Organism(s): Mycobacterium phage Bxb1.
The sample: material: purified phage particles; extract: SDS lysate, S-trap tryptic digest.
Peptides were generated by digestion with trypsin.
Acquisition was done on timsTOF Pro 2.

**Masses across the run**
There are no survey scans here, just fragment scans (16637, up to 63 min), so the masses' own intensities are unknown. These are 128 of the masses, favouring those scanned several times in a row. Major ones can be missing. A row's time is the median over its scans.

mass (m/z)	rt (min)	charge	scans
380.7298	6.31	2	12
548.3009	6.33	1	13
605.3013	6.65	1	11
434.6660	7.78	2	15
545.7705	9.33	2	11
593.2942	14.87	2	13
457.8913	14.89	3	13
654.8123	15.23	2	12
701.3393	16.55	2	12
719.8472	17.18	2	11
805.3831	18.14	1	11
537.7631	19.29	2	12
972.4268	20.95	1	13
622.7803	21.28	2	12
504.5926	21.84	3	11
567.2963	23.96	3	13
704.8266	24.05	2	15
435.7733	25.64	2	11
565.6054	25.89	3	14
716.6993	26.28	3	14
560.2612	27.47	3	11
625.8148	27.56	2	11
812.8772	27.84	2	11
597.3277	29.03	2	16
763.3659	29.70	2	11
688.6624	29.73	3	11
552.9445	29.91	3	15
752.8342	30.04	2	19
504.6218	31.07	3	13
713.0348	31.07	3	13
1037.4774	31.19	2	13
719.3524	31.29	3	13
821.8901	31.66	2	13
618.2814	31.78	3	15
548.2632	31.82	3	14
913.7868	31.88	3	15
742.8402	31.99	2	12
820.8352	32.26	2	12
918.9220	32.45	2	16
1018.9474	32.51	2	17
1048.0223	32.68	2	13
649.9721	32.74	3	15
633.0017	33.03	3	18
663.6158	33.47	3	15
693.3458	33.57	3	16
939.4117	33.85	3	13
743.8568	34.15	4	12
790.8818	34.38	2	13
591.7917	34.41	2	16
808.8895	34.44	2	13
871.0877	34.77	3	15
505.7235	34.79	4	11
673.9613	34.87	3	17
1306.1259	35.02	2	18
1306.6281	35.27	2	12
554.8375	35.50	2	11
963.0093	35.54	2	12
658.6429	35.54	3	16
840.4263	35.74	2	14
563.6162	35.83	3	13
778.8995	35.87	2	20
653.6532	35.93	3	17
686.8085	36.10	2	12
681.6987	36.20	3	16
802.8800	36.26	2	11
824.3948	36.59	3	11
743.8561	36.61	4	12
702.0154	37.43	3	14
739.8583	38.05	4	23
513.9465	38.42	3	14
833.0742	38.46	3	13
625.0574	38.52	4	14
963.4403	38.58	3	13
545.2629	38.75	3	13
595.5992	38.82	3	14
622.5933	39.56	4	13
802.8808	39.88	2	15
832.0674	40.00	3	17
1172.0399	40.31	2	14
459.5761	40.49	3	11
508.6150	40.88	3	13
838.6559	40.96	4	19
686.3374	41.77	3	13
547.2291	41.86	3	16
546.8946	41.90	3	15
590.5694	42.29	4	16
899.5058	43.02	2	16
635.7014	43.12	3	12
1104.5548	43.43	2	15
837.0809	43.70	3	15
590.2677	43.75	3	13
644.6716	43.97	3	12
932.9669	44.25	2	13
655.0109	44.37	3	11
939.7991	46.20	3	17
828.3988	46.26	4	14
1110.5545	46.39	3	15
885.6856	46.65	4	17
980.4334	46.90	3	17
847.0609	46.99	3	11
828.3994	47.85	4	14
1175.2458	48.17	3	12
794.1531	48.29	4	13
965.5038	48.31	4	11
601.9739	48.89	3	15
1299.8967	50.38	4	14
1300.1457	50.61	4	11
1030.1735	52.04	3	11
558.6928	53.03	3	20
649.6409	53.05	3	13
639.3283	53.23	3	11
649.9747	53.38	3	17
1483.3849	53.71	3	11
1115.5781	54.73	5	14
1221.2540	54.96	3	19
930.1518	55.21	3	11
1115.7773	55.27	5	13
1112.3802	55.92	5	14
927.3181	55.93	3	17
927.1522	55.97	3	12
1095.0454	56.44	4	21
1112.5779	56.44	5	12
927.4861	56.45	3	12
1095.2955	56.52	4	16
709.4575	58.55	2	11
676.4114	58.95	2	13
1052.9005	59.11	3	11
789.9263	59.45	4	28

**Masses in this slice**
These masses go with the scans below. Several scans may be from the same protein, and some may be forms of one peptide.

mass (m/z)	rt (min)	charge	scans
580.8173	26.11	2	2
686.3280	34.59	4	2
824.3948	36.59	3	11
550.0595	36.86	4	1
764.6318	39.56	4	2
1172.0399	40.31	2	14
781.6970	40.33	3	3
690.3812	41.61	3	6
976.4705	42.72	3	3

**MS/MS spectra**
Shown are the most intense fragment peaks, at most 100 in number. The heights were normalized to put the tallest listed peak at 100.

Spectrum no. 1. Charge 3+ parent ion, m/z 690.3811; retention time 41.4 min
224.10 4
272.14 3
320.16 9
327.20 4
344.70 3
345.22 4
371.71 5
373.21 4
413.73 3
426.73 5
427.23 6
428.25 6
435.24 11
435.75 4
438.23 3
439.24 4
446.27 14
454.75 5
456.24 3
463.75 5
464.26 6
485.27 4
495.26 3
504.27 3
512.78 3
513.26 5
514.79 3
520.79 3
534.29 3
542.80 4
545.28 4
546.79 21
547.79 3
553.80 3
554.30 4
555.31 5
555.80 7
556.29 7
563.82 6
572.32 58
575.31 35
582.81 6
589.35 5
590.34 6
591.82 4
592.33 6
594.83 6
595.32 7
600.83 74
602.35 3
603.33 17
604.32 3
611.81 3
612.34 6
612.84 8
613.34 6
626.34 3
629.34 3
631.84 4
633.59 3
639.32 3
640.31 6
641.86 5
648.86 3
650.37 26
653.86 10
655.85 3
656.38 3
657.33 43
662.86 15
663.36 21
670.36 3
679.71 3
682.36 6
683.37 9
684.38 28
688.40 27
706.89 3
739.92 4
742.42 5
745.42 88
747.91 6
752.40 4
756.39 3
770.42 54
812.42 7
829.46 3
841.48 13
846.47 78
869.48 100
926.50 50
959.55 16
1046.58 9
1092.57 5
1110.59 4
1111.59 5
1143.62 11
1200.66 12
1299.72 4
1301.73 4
Matched peaks:
  345.22 y3 +VAR
  446.27 y4 +T
  575.31 y5 +E
  688.40 y6 +I
  344.70 y6++
  745.42 y7 +G
  373.21 y7++
  846.47 y8 +T
  959.55 y9 +L
  1046.58 y10 +S
  1143.62 y11 +P
  572.32 y11++
  1200.66 y12 +G
  600.83 y12++
  1299.72 y13 +V
  650.37 y13++
  272.14 b2 +DR
  556.29 b5 +LGN
  657.33 b6 +T
  770.42 b7 +L
  869.48 b8 +V
  435.24 b8++
  926.50 b9 +G
  463.75 b9++
  1110.59 b11 +PS
  555.80 b11++
  612.34 b12++ +L
  662.86 b13++ +T
  747.91 b15++ +GI
  812.42 b16++ +E
  514.79 y10-H2O++
  563.82 y11-NH3++
  591.82 y12-H2O++
  592.33 y12-NH3++
  641.86 y13-NH3++
  639.32 b6-H2O
  640.31 b6-NH3
  320.16 b6-H2O++
  752.40 b7-H2O
  426.73 b8-NH3++
  454.75 b9-H2O++
  1092.57 b11-H2O
  546.79 b11-H2O++
  603.33 b12-H2O++
  653.86 b13-H2O++
  682.36 b14-H2O++
  742.42 a7
  841.48 a8
  684.38 prec-H2O+++
  428.25 internal-NTLV
  456.24 internal-PSLTG
  464.26 b9++ 13C
  612.84 b12++ 13C
  663.36 b13++ 13C
  1111.59 b11 13C
Candidate: DRLGNTLVGPSLTGIETVAR
ID confidence: 0.99
Alternatives: none found

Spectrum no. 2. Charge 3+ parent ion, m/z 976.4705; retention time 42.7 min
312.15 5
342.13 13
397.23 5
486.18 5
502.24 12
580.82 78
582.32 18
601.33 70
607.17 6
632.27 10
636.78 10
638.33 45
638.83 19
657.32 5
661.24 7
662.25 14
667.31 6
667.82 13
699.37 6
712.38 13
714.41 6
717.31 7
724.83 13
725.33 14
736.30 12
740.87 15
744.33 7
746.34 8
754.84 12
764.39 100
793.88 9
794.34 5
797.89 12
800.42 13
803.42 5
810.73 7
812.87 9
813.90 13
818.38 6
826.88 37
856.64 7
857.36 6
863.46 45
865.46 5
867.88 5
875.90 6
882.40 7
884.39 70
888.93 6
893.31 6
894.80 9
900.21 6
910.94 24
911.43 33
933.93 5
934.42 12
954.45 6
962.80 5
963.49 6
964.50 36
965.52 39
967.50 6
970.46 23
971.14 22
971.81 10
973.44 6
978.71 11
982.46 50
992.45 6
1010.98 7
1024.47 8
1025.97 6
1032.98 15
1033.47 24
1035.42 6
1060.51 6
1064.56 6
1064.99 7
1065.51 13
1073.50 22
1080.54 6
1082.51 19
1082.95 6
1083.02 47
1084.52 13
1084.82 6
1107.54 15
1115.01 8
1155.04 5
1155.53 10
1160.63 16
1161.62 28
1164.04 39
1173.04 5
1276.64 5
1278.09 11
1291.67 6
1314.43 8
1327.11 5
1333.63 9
Matched peaks:
  601.33 y5
  764.39 y6 +Y
  863.46 y7 +V
  964.50 y8 +T
  1160.63 y10 +PV
  580.82 y10++
  638.33 y11++ +D
  797.89 y14++ +DGF
  910.94 y16++ +PE
  954.45 y17++ +S
  1115.01 y20++ +TYG
  699.37 b7
  800.42 b8 +T
  963.49 b9 +Y
  1107.54 b11 +GS
  1333.63 b13 +PE
  667.31 b13++
  724.83 b14++ +D
  826.88 b16++ +GF
  884.39 b17++ +D
  982.46 b19++ +PV
  1032.98 b20++ +T
  1082.51 b21++ +V
  1164.04 b22++ +Y
  502.24 b10-NH3++
  744.33 b15-H2O++
  973.44 b19-H2O++
  1024.47 b20-NH3++
  1073.50 b21-H2O++
  1155.04 b22-H2O++
  1155.53 b22-NH3++
  970.46 prec-H2O+++
  312.15 internal-DPV
  661.24 internal-PEDGFD
  725.33 b14++ 13C
  911.43 y16++ 13C
  1033.47 b20++ 13C
  1083.02 b21++ 13C
Candidate: SLLDRGGTYGSPEDGFDPVTVYPEVTR
ID confidence: 0.99
Alternatives: none found

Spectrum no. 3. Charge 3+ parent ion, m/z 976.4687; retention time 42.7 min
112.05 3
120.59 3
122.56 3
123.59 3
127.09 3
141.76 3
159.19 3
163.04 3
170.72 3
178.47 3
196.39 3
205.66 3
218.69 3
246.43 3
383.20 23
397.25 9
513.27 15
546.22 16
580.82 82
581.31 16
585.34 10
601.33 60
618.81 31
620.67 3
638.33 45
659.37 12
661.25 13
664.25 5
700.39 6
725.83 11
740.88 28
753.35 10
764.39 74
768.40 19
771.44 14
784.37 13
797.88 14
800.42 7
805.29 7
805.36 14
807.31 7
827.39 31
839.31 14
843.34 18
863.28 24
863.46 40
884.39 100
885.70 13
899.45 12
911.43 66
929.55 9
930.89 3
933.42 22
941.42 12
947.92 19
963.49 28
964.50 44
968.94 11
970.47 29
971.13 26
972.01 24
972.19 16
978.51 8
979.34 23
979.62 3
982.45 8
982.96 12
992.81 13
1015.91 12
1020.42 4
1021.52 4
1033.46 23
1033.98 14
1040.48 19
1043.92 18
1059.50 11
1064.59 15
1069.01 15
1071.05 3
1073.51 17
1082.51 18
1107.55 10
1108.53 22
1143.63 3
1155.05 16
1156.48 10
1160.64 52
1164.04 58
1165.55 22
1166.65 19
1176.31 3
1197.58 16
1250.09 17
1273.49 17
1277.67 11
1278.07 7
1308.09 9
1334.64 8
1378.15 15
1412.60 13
The same precursor as scan 2 and at about the same time. Recurring here: that scan's y5, y6, y7, y8, y10, y10++, y11++ and y14++.
Matched peaks:
  601.33 y5
  764.39 y6 +Y
  863.46 y7 +V
  964.50 y8 +T
  1160.64 y10 +PV
  580.82 y10++
  638.33 y11++ +D
  797.88 y14++ +DGF
  982.96 y18++
  1250.09 y23++
  585.34 b5
  800.42 b8 +GGT
  963.49 b9 +Y
  1107.55 b11 +GS
  753.35 b15++
  884.39 b17++ +FD
  982.45 b19++ +PV
  1082.51 b21++ +TV
  1164.04 b22++ +Y
  1073.51 b21-H2O++
  1155.05 b22-H2O++
  970.47 prec-H2O+++
  546.22 internal-PEDGF
  661.25 internal-PEDGFD
Candidate: SLLDRGGTYGSPEDGFDPVTVYPEVTR
ID confidence: 0.99
Alternatives: none found

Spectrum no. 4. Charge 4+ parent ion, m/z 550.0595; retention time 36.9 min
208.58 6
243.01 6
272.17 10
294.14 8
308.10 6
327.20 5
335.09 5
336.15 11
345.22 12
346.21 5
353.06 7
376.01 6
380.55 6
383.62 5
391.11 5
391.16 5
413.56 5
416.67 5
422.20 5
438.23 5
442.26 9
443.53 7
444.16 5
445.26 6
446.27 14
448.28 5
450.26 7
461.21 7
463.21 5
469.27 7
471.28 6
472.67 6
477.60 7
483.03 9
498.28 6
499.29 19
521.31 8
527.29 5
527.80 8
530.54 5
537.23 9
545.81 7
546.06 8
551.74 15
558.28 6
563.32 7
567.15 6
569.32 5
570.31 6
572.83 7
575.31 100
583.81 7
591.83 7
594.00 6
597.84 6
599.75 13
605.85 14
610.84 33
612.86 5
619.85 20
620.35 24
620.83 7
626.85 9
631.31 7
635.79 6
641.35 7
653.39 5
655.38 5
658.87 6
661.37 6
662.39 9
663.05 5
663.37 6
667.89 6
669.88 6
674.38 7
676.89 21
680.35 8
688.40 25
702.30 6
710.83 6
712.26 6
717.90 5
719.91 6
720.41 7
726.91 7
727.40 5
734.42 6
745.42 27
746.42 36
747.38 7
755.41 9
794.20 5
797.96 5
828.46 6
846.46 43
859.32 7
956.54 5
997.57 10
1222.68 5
Relative to scan 1, this peptide measures about 128.09 Da heavier. The peaks in common include that scan's y3, y4, y5, y6, y7 and y8. Moved by the same mass, divided by the ion's charge: scan 1's b8 to 997.57 (b9 here), b8++ to 499.29 (b9++ here), b9++ to 527.80 (b10++ here), b11++ to 619.85 (b12++ here), b13++ to 726.91 (b14++ here).
Matched peaks:
  345.22 y3 +VAR
  446.27 y4 +T
  575.31 y5 +E
  688.40 y6 +I
  745.42 y7 +G
  846.46 y8 +T
  997.57 b9
  499.29 b9++
  527.80 b10++ +G
  619.85 b12++ +PS
  413.56 b12+++
  726.91 b14++ +LT
  755.41 b15++ +G
  558.28 y5-NH3
  727.40 y7-H2O
  828.46 y8-H2O
  471.28 y9-H2O++
  563.32 y11-H2O++
  591.83 y12-H2O++
  641.35 y13-H2O++
  610.84 b12-H2O++
  667.89 b13-NH3++
  717.90 b14-H2O++
  746.42 b15-H2O++
  545.81 prec-NH3++++
  569.32 internal-PSLTGI
  546.06 prec-NH3++++ 13C
  620.35 b12++ 13C
Candidate: KDRLGNTLVGPSLTGIETVAR
ID confidence: 0.90
Alternatives: none found

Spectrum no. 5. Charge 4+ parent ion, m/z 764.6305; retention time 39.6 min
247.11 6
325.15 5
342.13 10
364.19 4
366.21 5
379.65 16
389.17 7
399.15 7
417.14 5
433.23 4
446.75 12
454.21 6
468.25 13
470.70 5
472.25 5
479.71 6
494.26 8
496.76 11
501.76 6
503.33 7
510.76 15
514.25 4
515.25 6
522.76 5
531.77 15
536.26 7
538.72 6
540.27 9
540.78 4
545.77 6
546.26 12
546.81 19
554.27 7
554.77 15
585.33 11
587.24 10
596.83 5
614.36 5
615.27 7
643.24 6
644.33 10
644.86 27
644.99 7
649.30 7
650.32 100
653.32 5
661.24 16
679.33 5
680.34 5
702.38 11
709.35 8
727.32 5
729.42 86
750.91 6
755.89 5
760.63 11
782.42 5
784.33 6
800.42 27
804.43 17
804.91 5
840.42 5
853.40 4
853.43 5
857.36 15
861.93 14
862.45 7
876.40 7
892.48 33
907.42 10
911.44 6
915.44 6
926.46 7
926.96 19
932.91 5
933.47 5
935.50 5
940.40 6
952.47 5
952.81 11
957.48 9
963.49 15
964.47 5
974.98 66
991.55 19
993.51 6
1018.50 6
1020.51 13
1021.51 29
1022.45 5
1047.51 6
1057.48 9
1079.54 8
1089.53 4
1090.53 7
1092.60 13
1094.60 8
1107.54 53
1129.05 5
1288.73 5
Against scan 2, this peptide measures about 128.10 Da heavier. Recurring here: that scan's b8, b9 and b11. Shifted by that mass: scan 2's y5 to 729.42 (y6 here), y6 to 892.48 (y7 here), y7 to 991.55 (y8 here), y8 to 1092.60 (y9 here), y10 to 1288.73 (y11 here).
Matched peaks:
  503.33 y4
  729.42 y6 +PE
  892.48 y7 +Y
  446.75 y7++
  991.55 y8 +V
  1092.60 y9 +T
  546.81 y9++
  1288.73 y11 +PV
  644.86 y11++
  702.38 y12++ +D
  804.43 y14++ +GF
  861.93 y15++ +D
  926.46 y16++ +E
  974.98 y17++ +P
  650.32 y17+++
  1018.50 y18++ +S
  679.33 y18+++
  952.47 y26+++
  585.33 b5
  800.42 b8 +GGT
  963.49 b9 +Y
  1020.51 b10 +G
  510.76 b10++
  1107.54 b11 +S
  554.27 b11++
  932.91 b18++
  614.36 y5-H2O
  853.43 y15-NH3++
  782.42 b8-H2O
  501.76 b10-H2O++
  1089.53 b11-H2O
  1090.53 b11-NH3
  545.77 b11-NH3++
  935.50 a9
  1079.54 a11
  364.19 internal-TVY
  399.15 internal-PEDG
  952.81 y26+++ 13C
Candidate: SLLDRGGTYGSPEDGFDPVTVYPEVTRK
ID confidence: 0.99
Alternatives: none found

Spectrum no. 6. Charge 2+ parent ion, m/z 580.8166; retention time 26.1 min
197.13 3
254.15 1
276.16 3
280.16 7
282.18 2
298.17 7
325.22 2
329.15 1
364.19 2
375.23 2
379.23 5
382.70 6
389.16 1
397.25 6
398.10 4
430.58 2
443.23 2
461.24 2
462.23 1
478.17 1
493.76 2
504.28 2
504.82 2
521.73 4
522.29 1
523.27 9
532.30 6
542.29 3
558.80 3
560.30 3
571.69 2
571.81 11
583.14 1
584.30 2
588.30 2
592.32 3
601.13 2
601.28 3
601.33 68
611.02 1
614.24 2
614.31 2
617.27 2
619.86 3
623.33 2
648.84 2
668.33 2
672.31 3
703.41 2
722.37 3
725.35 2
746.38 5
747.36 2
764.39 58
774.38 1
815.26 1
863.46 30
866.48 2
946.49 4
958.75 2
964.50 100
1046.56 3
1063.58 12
Compared with scan 3, the neutral mass is about 1766.77 Da lighter. Recurring here: scan 3's y5, y6, y7 and y8.
Matched peaks:
  375.23 y3 +VTR
  504.28 y4 +E
  601.33 y5 +P
  764.39 y6 +Y
  382.70 y6++
  863.46 y7 +V
  964.50 y8 +T
  1063.58 y9 +V
  197.13 b2 +PV
  298.17 b3 +T
  397.25 b4 +V
  560.30 b5 +Y
  584.30 y5-NH3
  746.38 y6-H2O
  747.36 y6-NH3
  946.49 y8-H2O
  280.16 b3-H2O
  379.23 b4-H2O
  542.29 b5-H2O
  571.81 prec-H2O++
  364.19 internal-TVY
  461.24 internal-TVYP
Candidate: PVTVYPEVTR
ID confidence: 0.99
Alternatives: none found

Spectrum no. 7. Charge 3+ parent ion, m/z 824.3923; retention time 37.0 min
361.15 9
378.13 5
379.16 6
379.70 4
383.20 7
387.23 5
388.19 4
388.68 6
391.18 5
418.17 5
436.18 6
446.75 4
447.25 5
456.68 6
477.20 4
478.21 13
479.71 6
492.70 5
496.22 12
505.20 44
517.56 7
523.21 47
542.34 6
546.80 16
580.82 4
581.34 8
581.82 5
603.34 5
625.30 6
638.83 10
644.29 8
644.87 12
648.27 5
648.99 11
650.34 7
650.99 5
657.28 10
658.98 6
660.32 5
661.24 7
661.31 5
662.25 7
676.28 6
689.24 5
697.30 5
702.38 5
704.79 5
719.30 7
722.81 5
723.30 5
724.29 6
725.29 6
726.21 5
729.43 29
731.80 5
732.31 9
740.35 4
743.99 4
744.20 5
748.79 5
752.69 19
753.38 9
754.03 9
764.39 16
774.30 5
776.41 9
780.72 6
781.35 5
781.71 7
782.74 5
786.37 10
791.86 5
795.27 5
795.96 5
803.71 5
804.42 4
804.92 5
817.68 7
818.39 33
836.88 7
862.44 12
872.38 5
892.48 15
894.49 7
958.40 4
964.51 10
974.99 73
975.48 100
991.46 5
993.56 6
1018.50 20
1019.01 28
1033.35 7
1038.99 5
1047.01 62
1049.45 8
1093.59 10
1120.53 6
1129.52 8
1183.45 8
Relative to scan 5, this peptide measures about 584.34 Da lighter. The peaks in common include scan 5's y7, y7++, y9++, y11++, y12++, y14++, y17++ and y18++. Shifted by that mass: scan 5's b10 to 436.18 (b5 here), b11 to 523.21 (b6 here).
Matched peaks:
  729.43 y6
  892.48 y7 +Y
  446.75 y7++
  546.80 y9++ +TV
  644.87 y11++ +PV
  702.38 y12++ +D
  804.42 y14++ +GF
  974.99 y17++ +PED
  1018.50 y18++ +S
  1047.01 y19++ +G
  752.69 y20+++ +Y
  786.37 y21+++ +T
  379.16 b4
  436.18 b5 +G
  523.21 b6 +S
  1183.45 b12
  387.23 y3-NH3
  361.15 b4-H2O
  418.17 b5-H2O
  505.20 b6-H2O
  818.39 prec-H2O+++
  661.24 internal-PEDGFD
  804.92 y14++ 13C
  975.48 y17++ 13C
  1019.01 y18++ 13C
Candidate: GGTYGSPEDGFDPVTVYPEVTRK
ID confidence: 0.90
Alternatives: none found

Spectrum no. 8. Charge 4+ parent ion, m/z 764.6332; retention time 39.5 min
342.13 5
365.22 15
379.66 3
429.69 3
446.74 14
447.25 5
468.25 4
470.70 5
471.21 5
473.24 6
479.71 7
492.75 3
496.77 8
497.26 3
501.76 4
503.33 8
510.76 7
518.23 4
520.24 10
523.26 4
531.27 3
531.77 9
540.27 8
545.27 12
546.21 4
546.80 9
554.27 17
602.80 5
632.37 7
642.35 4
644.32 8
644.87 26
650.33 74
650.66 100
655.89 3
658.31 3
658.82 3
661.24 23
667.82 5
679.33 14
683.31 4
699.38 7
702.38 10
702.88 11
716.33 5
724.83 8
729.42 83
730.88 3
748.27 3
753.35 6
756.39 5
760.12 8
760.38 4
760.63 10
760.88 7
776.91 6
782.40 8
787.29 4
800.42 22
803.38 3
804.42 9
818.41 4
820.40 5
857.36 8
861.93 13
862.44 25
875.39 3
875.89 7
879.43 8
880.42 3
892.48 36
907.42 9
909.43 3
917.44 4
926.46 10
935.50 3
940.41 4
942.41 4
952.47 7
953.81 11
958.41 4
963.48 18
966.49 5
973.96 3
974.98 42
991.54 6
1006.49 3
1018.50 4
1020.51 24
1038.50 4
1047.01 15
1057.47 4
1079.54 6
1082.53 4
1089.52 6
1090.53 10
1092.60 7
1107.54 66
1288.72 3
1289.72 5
The same precursor as scan 5 and at about the same time. Shared peaks include that scan's y14++, y15++, y16++, y17++, y17+++, y18++, y18+++ and y26+++.
Matched peaks:
  503.33 y4
  632.37 y5 +E
  729.42 y6 +P
  365.22 y6++
  892.48 y7 +Y
  446.74 y7++
  991.54 y8 +V
  1092.60 y9 +T
  546.80 y9++
  1288.72 y11 +PV
  644.87 y11++
  702.38 y12++ +D
  804.42 y14++ +GF
  861.93 y15++ +D
  926.46 y16++ +E
  974.98 y17++ +P
  650.33 y17+++
  1018.50 y18++ +S
  679.33 y18+++
  1047.01 y19++ +G
  952.47 y26+++
  642.35 b6
  699.38 b7 +G
  800.42 b8 +T
  963.48 b9 +Y
  1020.51 b10 +G
  510.76 b10++
  1107.54 b11 +S
  554.27 b11++
  602.80 b12++ +P
  724.83 b14++ +ED
  753.35 b15++ +G
  1082.53 b21++
  917.44 y16-H2O++
  966.49 y17-NH3++
  1038.50 y19-NH3++
  782.40 b8-H2O
  473.24 b9-H2O++
  501.76 b10-H2O++
  1089.52 b11-H2O
  1090.53 b11-NH3
  545.27 b11-H2O++
  658.31 b13-H2O++
  716.33 b14-NH3++
  875.39 b17-H2O++
  875.89 b17-NH3++
  973.96 b19-NH3++
  935.50 a9
  1079.54 a11
  760.12 prec-H2O++++
  760.38 prec-NH3++++
  342.13 internal-PED
  546.21 internal-PEDGF
  661.24 internal-PEDGFD
  650.66 y17+++ 13C
  702.88 y12++ 13C
  760.63 prec-NH3++++ 13C
  760.88 prec-NH3++++ 13C2
  862.44 y15++ 13C
Candidate: SLLDRGGTYGSPEDGFDPVTVYPEVTRK
ID confidence: 0.99
Alternatives: none found

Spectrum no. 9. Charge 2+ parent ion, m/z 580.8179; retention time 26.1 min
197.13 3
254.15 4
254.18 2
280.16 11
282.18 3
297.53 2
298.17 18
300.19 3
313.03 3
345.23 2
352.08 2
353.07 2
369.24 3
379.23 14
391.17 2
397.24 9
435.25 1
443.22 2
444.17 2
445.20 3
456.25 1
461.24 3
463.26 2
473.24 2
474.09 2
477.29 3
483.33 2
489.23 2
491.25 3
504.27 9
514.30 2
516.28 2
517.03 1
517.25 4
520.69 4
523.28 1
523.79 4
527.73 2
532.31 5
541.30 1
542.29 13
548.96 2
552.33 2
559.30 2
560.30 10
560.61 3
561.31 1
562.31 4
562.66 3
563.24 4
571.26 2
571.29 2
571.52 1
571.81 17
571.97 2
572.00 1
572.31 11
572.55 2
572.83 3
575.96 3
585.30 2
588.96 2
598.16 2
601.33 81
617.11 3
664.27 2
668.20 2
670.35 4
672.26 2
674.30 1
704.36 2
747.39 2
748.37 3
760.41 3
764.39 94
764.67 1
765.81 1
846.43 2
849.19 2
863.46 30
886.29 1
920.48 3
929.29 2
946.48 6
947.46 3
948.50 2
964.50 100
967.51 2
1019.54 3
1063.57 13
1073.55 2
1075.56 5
The same precursor as scan 6 and at about the same time. Shared peaks include scan 6's b4, b5, y4, y5, y6, y7, y8 and y9.
Matched peaks:
  504.27 y4
  601.33 y5 +P
  764.39 y6 +Y
  863.46 y7 +V
  964.50 y8 +T
  1063.57 y9 +V
  197.13 b2 +PV
  298.17 b3 +T
  397.24 b4 +V
  560.30 b5 +Y
  846.43 y7-NH3
  280.16 b3-H2O
  379.23 b4-H2O
  542.29 b5-H2O
  532.31 a5
  571.81 prec-H2O++
  282.18 internal-VTV-H2O
  300.19 internal-VTV
  461.24 internal-TVYP
  489.23 internal-VYPE
Candidate: PVTVYPEVTR
ID confidence: 0.99
Alternatives: none found

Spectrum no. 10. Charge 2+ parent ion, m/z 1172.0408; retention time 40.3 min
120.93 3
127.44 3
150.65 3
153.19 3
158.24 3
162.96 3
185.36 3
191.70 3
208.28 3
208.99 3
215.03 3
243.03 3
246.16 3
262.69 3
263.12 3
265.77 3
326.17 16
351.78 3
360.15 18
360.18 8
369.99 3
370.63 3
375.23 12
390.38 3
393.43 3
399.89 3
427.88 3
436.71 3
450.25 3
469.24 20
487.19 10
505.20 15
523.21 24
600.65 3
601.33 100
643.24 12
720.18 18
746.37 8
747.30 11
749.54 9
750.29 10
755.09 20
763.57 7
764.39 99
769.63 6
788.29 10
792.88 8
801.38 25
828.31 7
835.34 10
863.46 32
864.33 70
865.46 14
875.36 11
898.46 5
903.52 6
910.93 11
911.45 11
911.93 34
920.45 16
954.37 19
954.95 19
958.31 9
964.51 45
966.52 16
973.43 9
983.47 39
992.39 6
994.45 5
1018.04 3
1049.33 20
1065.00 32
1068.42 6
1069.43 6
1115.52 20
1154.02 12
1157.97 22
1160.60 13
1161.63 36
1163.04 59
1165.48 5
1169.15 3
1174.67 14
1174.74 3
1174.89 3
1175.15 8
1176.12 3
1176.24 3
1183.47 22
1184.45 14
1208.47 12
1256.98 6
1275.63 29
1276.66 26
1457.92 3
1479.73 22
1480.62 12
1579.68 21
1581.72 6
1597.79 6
Against scan 7, the neutral mass is about 128.09 Da lighter. The peaks in common include scan 7's b6. Shifted by that mass, divided by the ion's charge: that scan's y6 to 601.33 (y5 here), y7 to 764.39 (y6 here), y17++ to 910.93 (y16++ here).
Matched peaks:
  375.23 y3 +VTR
  601.33 y5 +PE
  764.39 y6 +Y
  863.46 y7 +V
  964.51 y8 +T
  1160.60 y10 +PV
  1275.63 y11 +D
  1479.73 y13 +GF
  910.93 y16++ +PED
  523.21 b6
  864.33 b9 +PED
  1068.42 b11 +GF
  1480.62 b15
  1579.68 b16 +V
  746.37 y6-H2O
  505.20 b6-H2O
  1163.04 prec-H2O++
  326.17 internal-PEV
  1069.43 b11 13C
Candidate: GGTYGSPEDGFDPVTVYPEVTR
ID confidence: 0.90
Alternatives: none found

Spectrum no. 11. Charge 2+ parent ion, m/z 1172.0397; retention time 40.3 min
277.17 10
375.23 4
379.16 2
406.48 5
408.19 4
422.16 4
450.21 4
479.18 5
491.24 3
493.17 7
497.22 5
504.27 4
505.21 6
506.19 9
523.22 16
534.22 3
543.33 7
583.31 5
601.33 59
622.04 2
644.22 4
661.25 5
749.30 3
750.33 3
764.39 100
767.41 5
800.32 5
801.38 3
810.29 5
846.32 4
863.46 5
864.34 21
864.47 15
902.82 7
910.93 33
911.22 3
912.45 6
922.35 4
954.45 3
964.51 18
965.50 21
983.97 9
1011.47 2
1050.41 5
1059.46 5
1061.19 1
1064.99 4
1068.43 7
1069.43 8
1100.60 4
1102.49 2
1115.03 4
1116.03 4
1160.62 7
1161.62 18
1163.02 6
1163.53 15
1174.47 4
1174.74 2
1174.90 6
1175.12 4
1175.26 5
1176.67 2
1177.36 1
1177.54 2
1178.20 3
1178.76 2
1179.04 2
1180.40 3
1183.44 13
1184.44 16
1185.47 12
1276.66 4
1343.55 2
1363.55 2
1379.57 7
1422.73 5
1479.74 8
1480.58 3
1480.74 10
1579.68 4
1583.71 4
Same precursor as scan 10 and at about the same time. The peaks in common include that scan's y3, y5, y6, y7, y8, y10, y13 and y16++.
Matched peaks:
  375.23 y3 +VTR
  504.27 y4 +E
  601.33 y5 +P
  764.39 y6 +Y
  863.46 y7 +V
  964.51 y8 +T
  1160.62 y10 +PV
  1422.73 y12 +FD
  1479.74 y13 +G
  910.93 y16++ +PED
  954.45 y17++ +S
  1115.03 y20++ +TYG
  379.16 b4
  523.22 b6 +GS
  749.30 b8 +PE
  864.34 b9 +D
  1068.43 b11 +GF
  1183.44 b12 +D
  1379.57 b14 +PV
  1579.68 b16 +TV
  583.31 y5-H2O
  505.21 b6-H2O
  846.32 b9-H2O
  1050.41 b11-H2O
  1163.02 prec-H2O++
  1163.53 prec-NH3++
  1069.43 b11 13C
  1184.44 b12 13C
  1480.74 y13 13C
Candidate: GGTYGSPEDGFDPVTVYPEVTR
ID confidence: 0.99
Alternatives: none found

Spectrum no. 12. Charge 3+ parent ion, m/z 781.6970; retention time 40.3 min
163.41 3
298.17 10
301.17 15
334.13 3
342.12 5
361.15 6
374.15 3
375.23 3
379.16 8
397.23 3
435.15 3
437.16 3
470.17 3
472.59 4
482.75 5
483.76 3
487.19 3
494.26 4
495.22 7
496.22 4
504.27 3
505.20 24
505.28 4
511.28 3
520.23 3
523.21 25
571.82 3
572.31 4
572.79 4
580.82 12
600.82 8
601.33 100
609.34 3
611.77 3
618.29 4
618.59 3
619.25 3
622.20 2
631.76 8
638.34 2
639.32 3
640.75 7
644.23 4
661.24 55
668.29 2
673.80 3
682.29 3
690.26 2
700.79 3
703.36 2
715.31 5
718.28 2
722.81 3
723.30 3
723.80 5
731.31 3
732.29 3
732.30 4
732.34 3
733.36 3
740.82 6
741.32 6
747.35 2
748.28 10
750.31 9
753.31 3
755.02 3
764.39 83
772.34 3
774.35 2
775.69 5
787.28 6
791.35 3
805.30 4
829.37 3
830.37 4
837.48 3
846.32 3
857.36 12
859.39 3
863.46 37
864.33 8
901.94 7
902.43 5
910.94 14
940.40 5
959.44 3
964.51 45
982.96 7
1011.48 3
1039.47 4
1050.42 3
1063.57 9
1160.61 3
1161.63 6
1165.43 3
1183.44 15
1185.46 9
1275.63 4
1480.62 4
Same neutral mass as scan 10, in a different charge state and at about the same time. Recurring here: that scan's y3, y5, y6, y7, y8, y10, y11 and y16++.
Matched peaks:
  375.23 y3 +VTR
  504.27 y4 +E
  601.33 y5 +P
  301.17 y5++
  764.39 y6 +Y
  863.46 y7 +V
  964.51 y8 +T
  482.75 y8++
  1063.57 y9 +V
  1160.61 y10 +P
  580.82 y10++
  1275.63 y11 +D
  638.34 y11++
  910.94 y16++
  982.96 y18++ +GS
  379.16 b4
  523.21 b6 +GS
  864.33 b9 +PED
  1183.44 b12 +GFD
  1480.62 b15 +PVT
  747.35 y6-NH3
  571.82 y10-H2O++
  901.94 y16-H2O++
  902.43 y16-NH3++
  361.15 b4-H2O
  505.20 b6-H2O
  731.31 b8-H2O
  846.32 b9-H2O
  1050.42 b11-H2O
  1165.43 b12-H2O
  495.22 a6
  775.69 prec-H2O+++
  298.17 internal-PVT
  342.12 internal-PED
  435.15 internal-DGFD
  661.24 internal-PEDGFD
Candidate: GGTYGSPEDGFDPVTVYPEVTR
ID confidence: 0.99
Alternatives: none found

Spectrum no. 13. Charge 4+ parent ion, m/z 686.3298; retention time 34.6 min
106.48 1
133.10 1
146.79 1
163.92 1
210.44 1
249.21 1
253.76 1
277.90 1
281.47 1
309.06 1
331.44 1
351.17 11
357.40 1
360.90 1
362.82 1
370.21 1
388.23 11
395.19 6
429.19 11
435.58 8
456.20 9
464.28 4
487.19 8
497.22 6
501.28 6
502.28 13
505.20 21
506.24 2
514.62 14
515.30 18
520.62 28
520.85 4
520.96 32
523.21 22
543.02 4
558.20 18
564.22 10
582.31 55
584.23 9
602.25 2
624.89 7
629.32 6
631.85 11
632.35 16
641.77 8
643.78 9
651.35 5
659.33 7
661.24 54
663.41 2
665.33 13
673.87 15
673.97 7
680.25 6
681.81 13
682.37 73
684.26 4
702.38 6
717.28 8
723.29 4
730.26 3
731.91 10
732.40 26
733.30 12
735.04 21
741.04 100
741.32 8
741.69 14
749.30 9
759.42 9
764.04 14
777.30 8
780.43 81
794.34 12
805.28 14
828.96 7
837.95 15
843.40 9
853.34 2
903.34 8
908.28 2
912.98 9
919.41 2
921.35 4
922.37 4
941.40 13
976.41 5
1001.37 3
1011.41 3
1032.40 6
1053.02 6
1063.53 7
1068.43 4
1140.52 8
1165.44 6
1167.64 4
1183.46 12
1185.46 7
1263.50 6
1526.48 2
Compared with scan 7, the neutral mass is about 271.14 Da heavier. Recurring here: that scan's b6 and b12. Shifted by that mass, divided by the ion's charge: scan 7's y7++ to 582.31 (y9++ here), y9++ to 682.37 (y11++ here), y11++ to 780.43 (y13++ here), y12++ to 837.95 (y14++ here).
Matched peaks:
  582.31 y9++
  631.85 y10++ +V
  682.37 y11++ +T
  731.91 y12++ +V
  780.43 y13++ +P
  520.62 y13+++
  837.95 y14++ +D
  665.33 y17+++ +DGF
  523.21 b6
  749.30 b8 +PE
  921.35 b10 +DG
  1068.43 b11 +F
  1183.46 b12 +D
  673.87 y11-NH3++
  828.96 y14-H2O++
  1053.02 y18-H2O++
  505.20 b6-H2O
  602.25 b7-H2O
  903.34 b10-H2O
  1165.44 b12-H2O
  520.96 y13+++ 13C
Candidate: GGTYGSPEDGFDPVTVYPEVTRKDR
ID confidence: 0.90
Alternatives: none found

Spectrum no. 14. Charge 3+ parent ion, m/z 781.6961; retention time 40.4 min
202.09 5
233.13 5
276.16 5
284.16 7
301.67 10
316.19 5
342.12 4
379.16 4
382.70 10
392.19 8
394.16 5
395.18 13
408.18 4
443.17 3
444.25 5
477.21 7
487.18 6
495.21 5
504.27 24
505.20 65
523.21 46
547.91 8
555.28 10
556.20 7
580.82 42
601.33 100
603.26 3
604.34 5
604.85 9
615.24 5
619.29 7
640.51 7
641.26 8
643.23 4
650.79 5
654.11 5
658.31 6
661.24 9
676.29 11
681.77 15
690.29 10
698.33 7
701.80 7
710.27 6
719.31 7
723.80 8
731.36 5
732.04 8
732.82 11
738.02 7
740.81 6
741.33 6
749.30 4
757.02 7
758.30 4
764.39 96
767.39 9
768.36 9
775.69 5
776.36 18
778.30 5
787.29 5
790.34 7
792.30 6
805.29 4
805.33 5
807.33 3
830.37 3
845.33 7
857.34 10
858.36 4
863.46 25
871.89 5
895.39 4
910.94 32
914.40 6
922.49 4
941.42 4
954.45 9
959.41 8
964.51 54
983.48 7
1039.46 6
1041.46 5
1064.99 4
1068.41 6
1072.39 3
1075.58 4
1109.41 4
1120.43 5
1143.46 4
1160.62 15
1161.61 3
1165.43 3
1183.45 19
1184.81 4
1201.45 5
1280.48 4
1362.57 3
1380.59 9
The same neutral mass as scan 10, in a different charge state and at about the same time. The peaks in common include scan 10's b6, b11, y5, y6, y7, y8, y10 and y16++.
Matched peaks:
  276.16 y2 +TR
  504.27 y4 +EV
  601.33 y5 +P
  764.39 y6 +Y
  382.70 y6++
  863.46 y7 +V
  964.51 y8 +T
  1160.62 y10 +PV
  580.82 y10++
  910.94 y16++
  954.45 y17++ +S
  379.16 b4
  523.21 b6 +GS
  749.30 b8 +PE
  1068.41 b11 +DGF
  1183.45 b12 +D
  1280.48 b13 +P
  731.36 y13-H2O++
  505.20 b6-H2O
  1165.43 b12-H2O
  775.69 prec-H2O+++
  661.24 internal-PEDGFD
Candidate: GGTYGSPEDGFDPVTVYPEVTR
ID confidence: 0.99
Alternatives: none found

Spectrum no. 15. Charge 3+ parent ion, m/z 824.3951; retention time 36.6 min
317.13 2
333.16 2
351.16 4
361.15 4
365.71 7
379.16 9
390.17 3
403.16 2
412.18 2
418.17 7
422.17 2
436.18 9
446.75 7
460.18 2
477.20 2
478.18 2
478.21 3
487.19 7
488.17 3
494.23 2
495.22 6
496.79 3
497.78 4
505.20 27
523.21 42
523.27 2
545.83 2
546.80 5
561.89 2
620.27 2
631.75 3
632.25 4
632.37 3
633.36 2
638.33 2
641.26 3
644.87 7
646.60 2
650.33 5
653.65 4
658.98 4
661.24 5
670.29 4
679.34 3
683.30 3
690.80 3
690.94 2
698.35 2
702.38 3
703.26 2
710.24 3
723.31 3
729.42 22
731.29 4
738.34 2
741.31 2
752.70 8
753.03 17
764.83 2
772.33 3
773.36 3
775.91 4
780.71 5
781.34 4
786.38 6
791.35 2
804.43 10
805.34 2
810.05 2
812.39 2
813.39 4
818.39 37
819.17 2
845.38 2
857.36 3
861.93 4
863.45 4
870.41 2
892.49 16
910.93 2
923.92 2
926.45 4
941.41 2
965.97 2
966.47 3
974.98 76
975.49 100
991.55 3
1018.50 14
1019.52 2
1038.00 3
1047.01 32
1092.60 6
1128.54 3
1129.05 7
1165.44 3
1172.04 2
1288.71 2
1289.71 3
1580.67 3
Same precursor as scan 7 and at about the same time. Recurring here: that scan's y11++, y12++, y14++, y17++, y18++, y19++, y20+++ and y21+++.
Matched peaks:
  632.37 y5
  729.42 y6 +P
  892.49 y7 +Y
  446.75 y7++
  991.55 y8 +V
  1092.60 y9 +T
  546.80 y9++
  1288.71 y11 +PV
  644.87 y11++
  702.38 y12++ +D
  775.91 y13++ +F
  804.43 y14++ +G
  861.93 y15++ +D
  926.45 y16++ +E
  974.98 y17++ +P
  1018.50 y18++ +S
  1047.01 y19++ +G
  1128.54 y20++ +Y
  752.70 y20+++
  786.38 y21+++ +T
  379.16 b4
  436.18 b5 +G
  523.21 b6 +S
  620.27 b7 +P
  965.97 y17-H2O++
  966.47 y17-NH3++
  1038.00 y19-H2O++
  361.15 b4-H2O
  418.17 b5-H2O
  505.20 b6-H2O
  731.29 b8-H2O
  1165.44 b12-H2O
  351.16 a4
  495.22 a6
  818.39 prec-H2O+++
  661.24 internal-PEDGFD
  753.03 y20+++ 13C
  975.49 y17++ 13C
  1289.71 y11 13C
Candidate: GGTYGSPEDGFDPVTVYPEVTRK
ID confidence: 0.99
Alternatives: none found

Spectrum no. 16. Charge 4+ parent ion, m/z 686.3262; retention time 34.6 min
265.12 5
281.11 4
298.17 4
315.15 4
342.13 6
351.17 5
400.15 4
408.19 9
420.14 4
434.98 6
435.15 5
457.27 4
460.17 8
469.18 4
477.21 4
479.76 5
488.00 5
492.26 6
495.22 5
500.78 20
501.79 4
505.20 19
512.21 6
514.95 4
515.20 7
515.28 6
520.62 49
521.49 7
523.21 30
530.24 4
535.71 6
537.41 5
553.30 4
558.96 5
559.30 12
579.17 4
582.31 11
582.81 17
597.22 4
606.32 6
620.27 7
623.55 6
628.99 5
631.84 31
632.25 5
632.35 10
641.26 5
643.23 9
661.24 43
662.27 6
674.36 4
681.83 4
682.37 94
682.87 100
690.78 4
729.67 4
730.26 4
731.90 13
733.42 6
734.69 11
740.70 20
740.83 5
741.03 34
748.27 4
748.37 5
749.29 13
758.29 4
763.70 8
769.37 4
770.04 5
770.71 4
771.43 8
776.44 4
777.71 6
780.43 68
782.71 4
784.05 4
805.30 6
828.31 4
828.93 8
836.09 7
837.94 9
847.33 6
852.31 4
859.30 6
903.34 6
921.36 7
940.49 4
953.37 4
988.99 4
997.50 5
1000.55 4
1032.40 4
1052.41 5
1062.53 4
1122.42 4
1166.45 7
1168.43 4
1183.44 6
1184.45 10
The same precursor as scan 13 and at about the same time. Shared peaks include that scan's b12, y9++, y10++, y11++, y12++, y13++, y13+++ and y14++.
Matched peaks:
  1000.55 y8
  500.78 y8++
  582.31 y9++ +Y
  631.84 y10++ +V
  682.37 y11++ +T
  731.90 y12++ +V
  780.43 y13++ +P
  520.62 y13+++
  837.94 y14++ +D
  558.96 y14+++
  997.50 y17++ +DGF
  740.70 y19+++ +PE
  523.21 b6
  620.27 b7 +P
  921.36 b10 +EDG
  1183.44 b12 +FD
  492.26 y8-NH3++
  771.43 y13-H2O++
  828.93 y14-H2O++
  988.99 y17-NH3++
  505.20 b6-H2O
  903.34 b10-H2O
  495.22 a6
  681.83 prec-H2O++++
  265.12 internal-TY
  298.17 internal-PVT
  342.13 internal-PED
  435.15 internal-DGFD
  661.24 internal-PEDGFD
  682.87 y11++ 13C
  741.03 y19+++ 13C
Candidate: GGTYGSPEDGFDPVTVYPEVTRKDR
ID confidence: 0.90
Alternatives: none found

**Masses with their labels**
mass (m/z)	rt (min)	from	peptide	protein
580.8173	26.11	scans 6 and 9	PVTVYPEVTR	Head-to-tail stopper (Q9B0A5)
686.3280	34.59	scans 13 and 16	GGTYGSPEDGFDPVTVYPEVTRKDR	Head-to-tail stopper (Q9B0A5)
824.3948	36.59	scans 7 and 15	GGTYGSPEDGFDPVTVYPEVTRK	Head-to-tail stopper (Q9B0A5)
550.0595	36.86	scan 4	KDRLGNTLVGPSLTGIETVAR	Head-to-tail stopper (Q9B0A5)
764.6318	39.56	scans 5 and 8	SLLDRGGTYGSPEDGFDPVTVYPEVTRK	Head-to-tail stopper (Q9B0A5)
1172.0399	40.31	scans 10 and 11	GGTYGSPEDGFDPVTVYPEVTR	Head-to-tail stopper (Q9B0A5)
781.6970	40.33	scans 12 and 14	GGTYGSPEDGFDPVTVYPEVTR	Head-to-tail stopper (Q9B0A5)
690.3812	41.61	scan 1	DRLGNTLVGPSLTGIETVAR	Head-to-tail stopper (Q9B0A5)
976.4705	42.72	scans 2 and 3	SLLDRGGTYGSPEDGFDPVTVYPEVTR	Head-to-tail stopper (Q9B0A5)

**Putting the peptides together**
- Scans 1, 2, 3, 4, 5, 6, 7, 8, 9, 10, 11, 12, 13, 14, 15 and 16: 8 peptides of Head-to-tail stopper (16, Q9B0A5). These scans cover residues 2-49 of its 126 residues.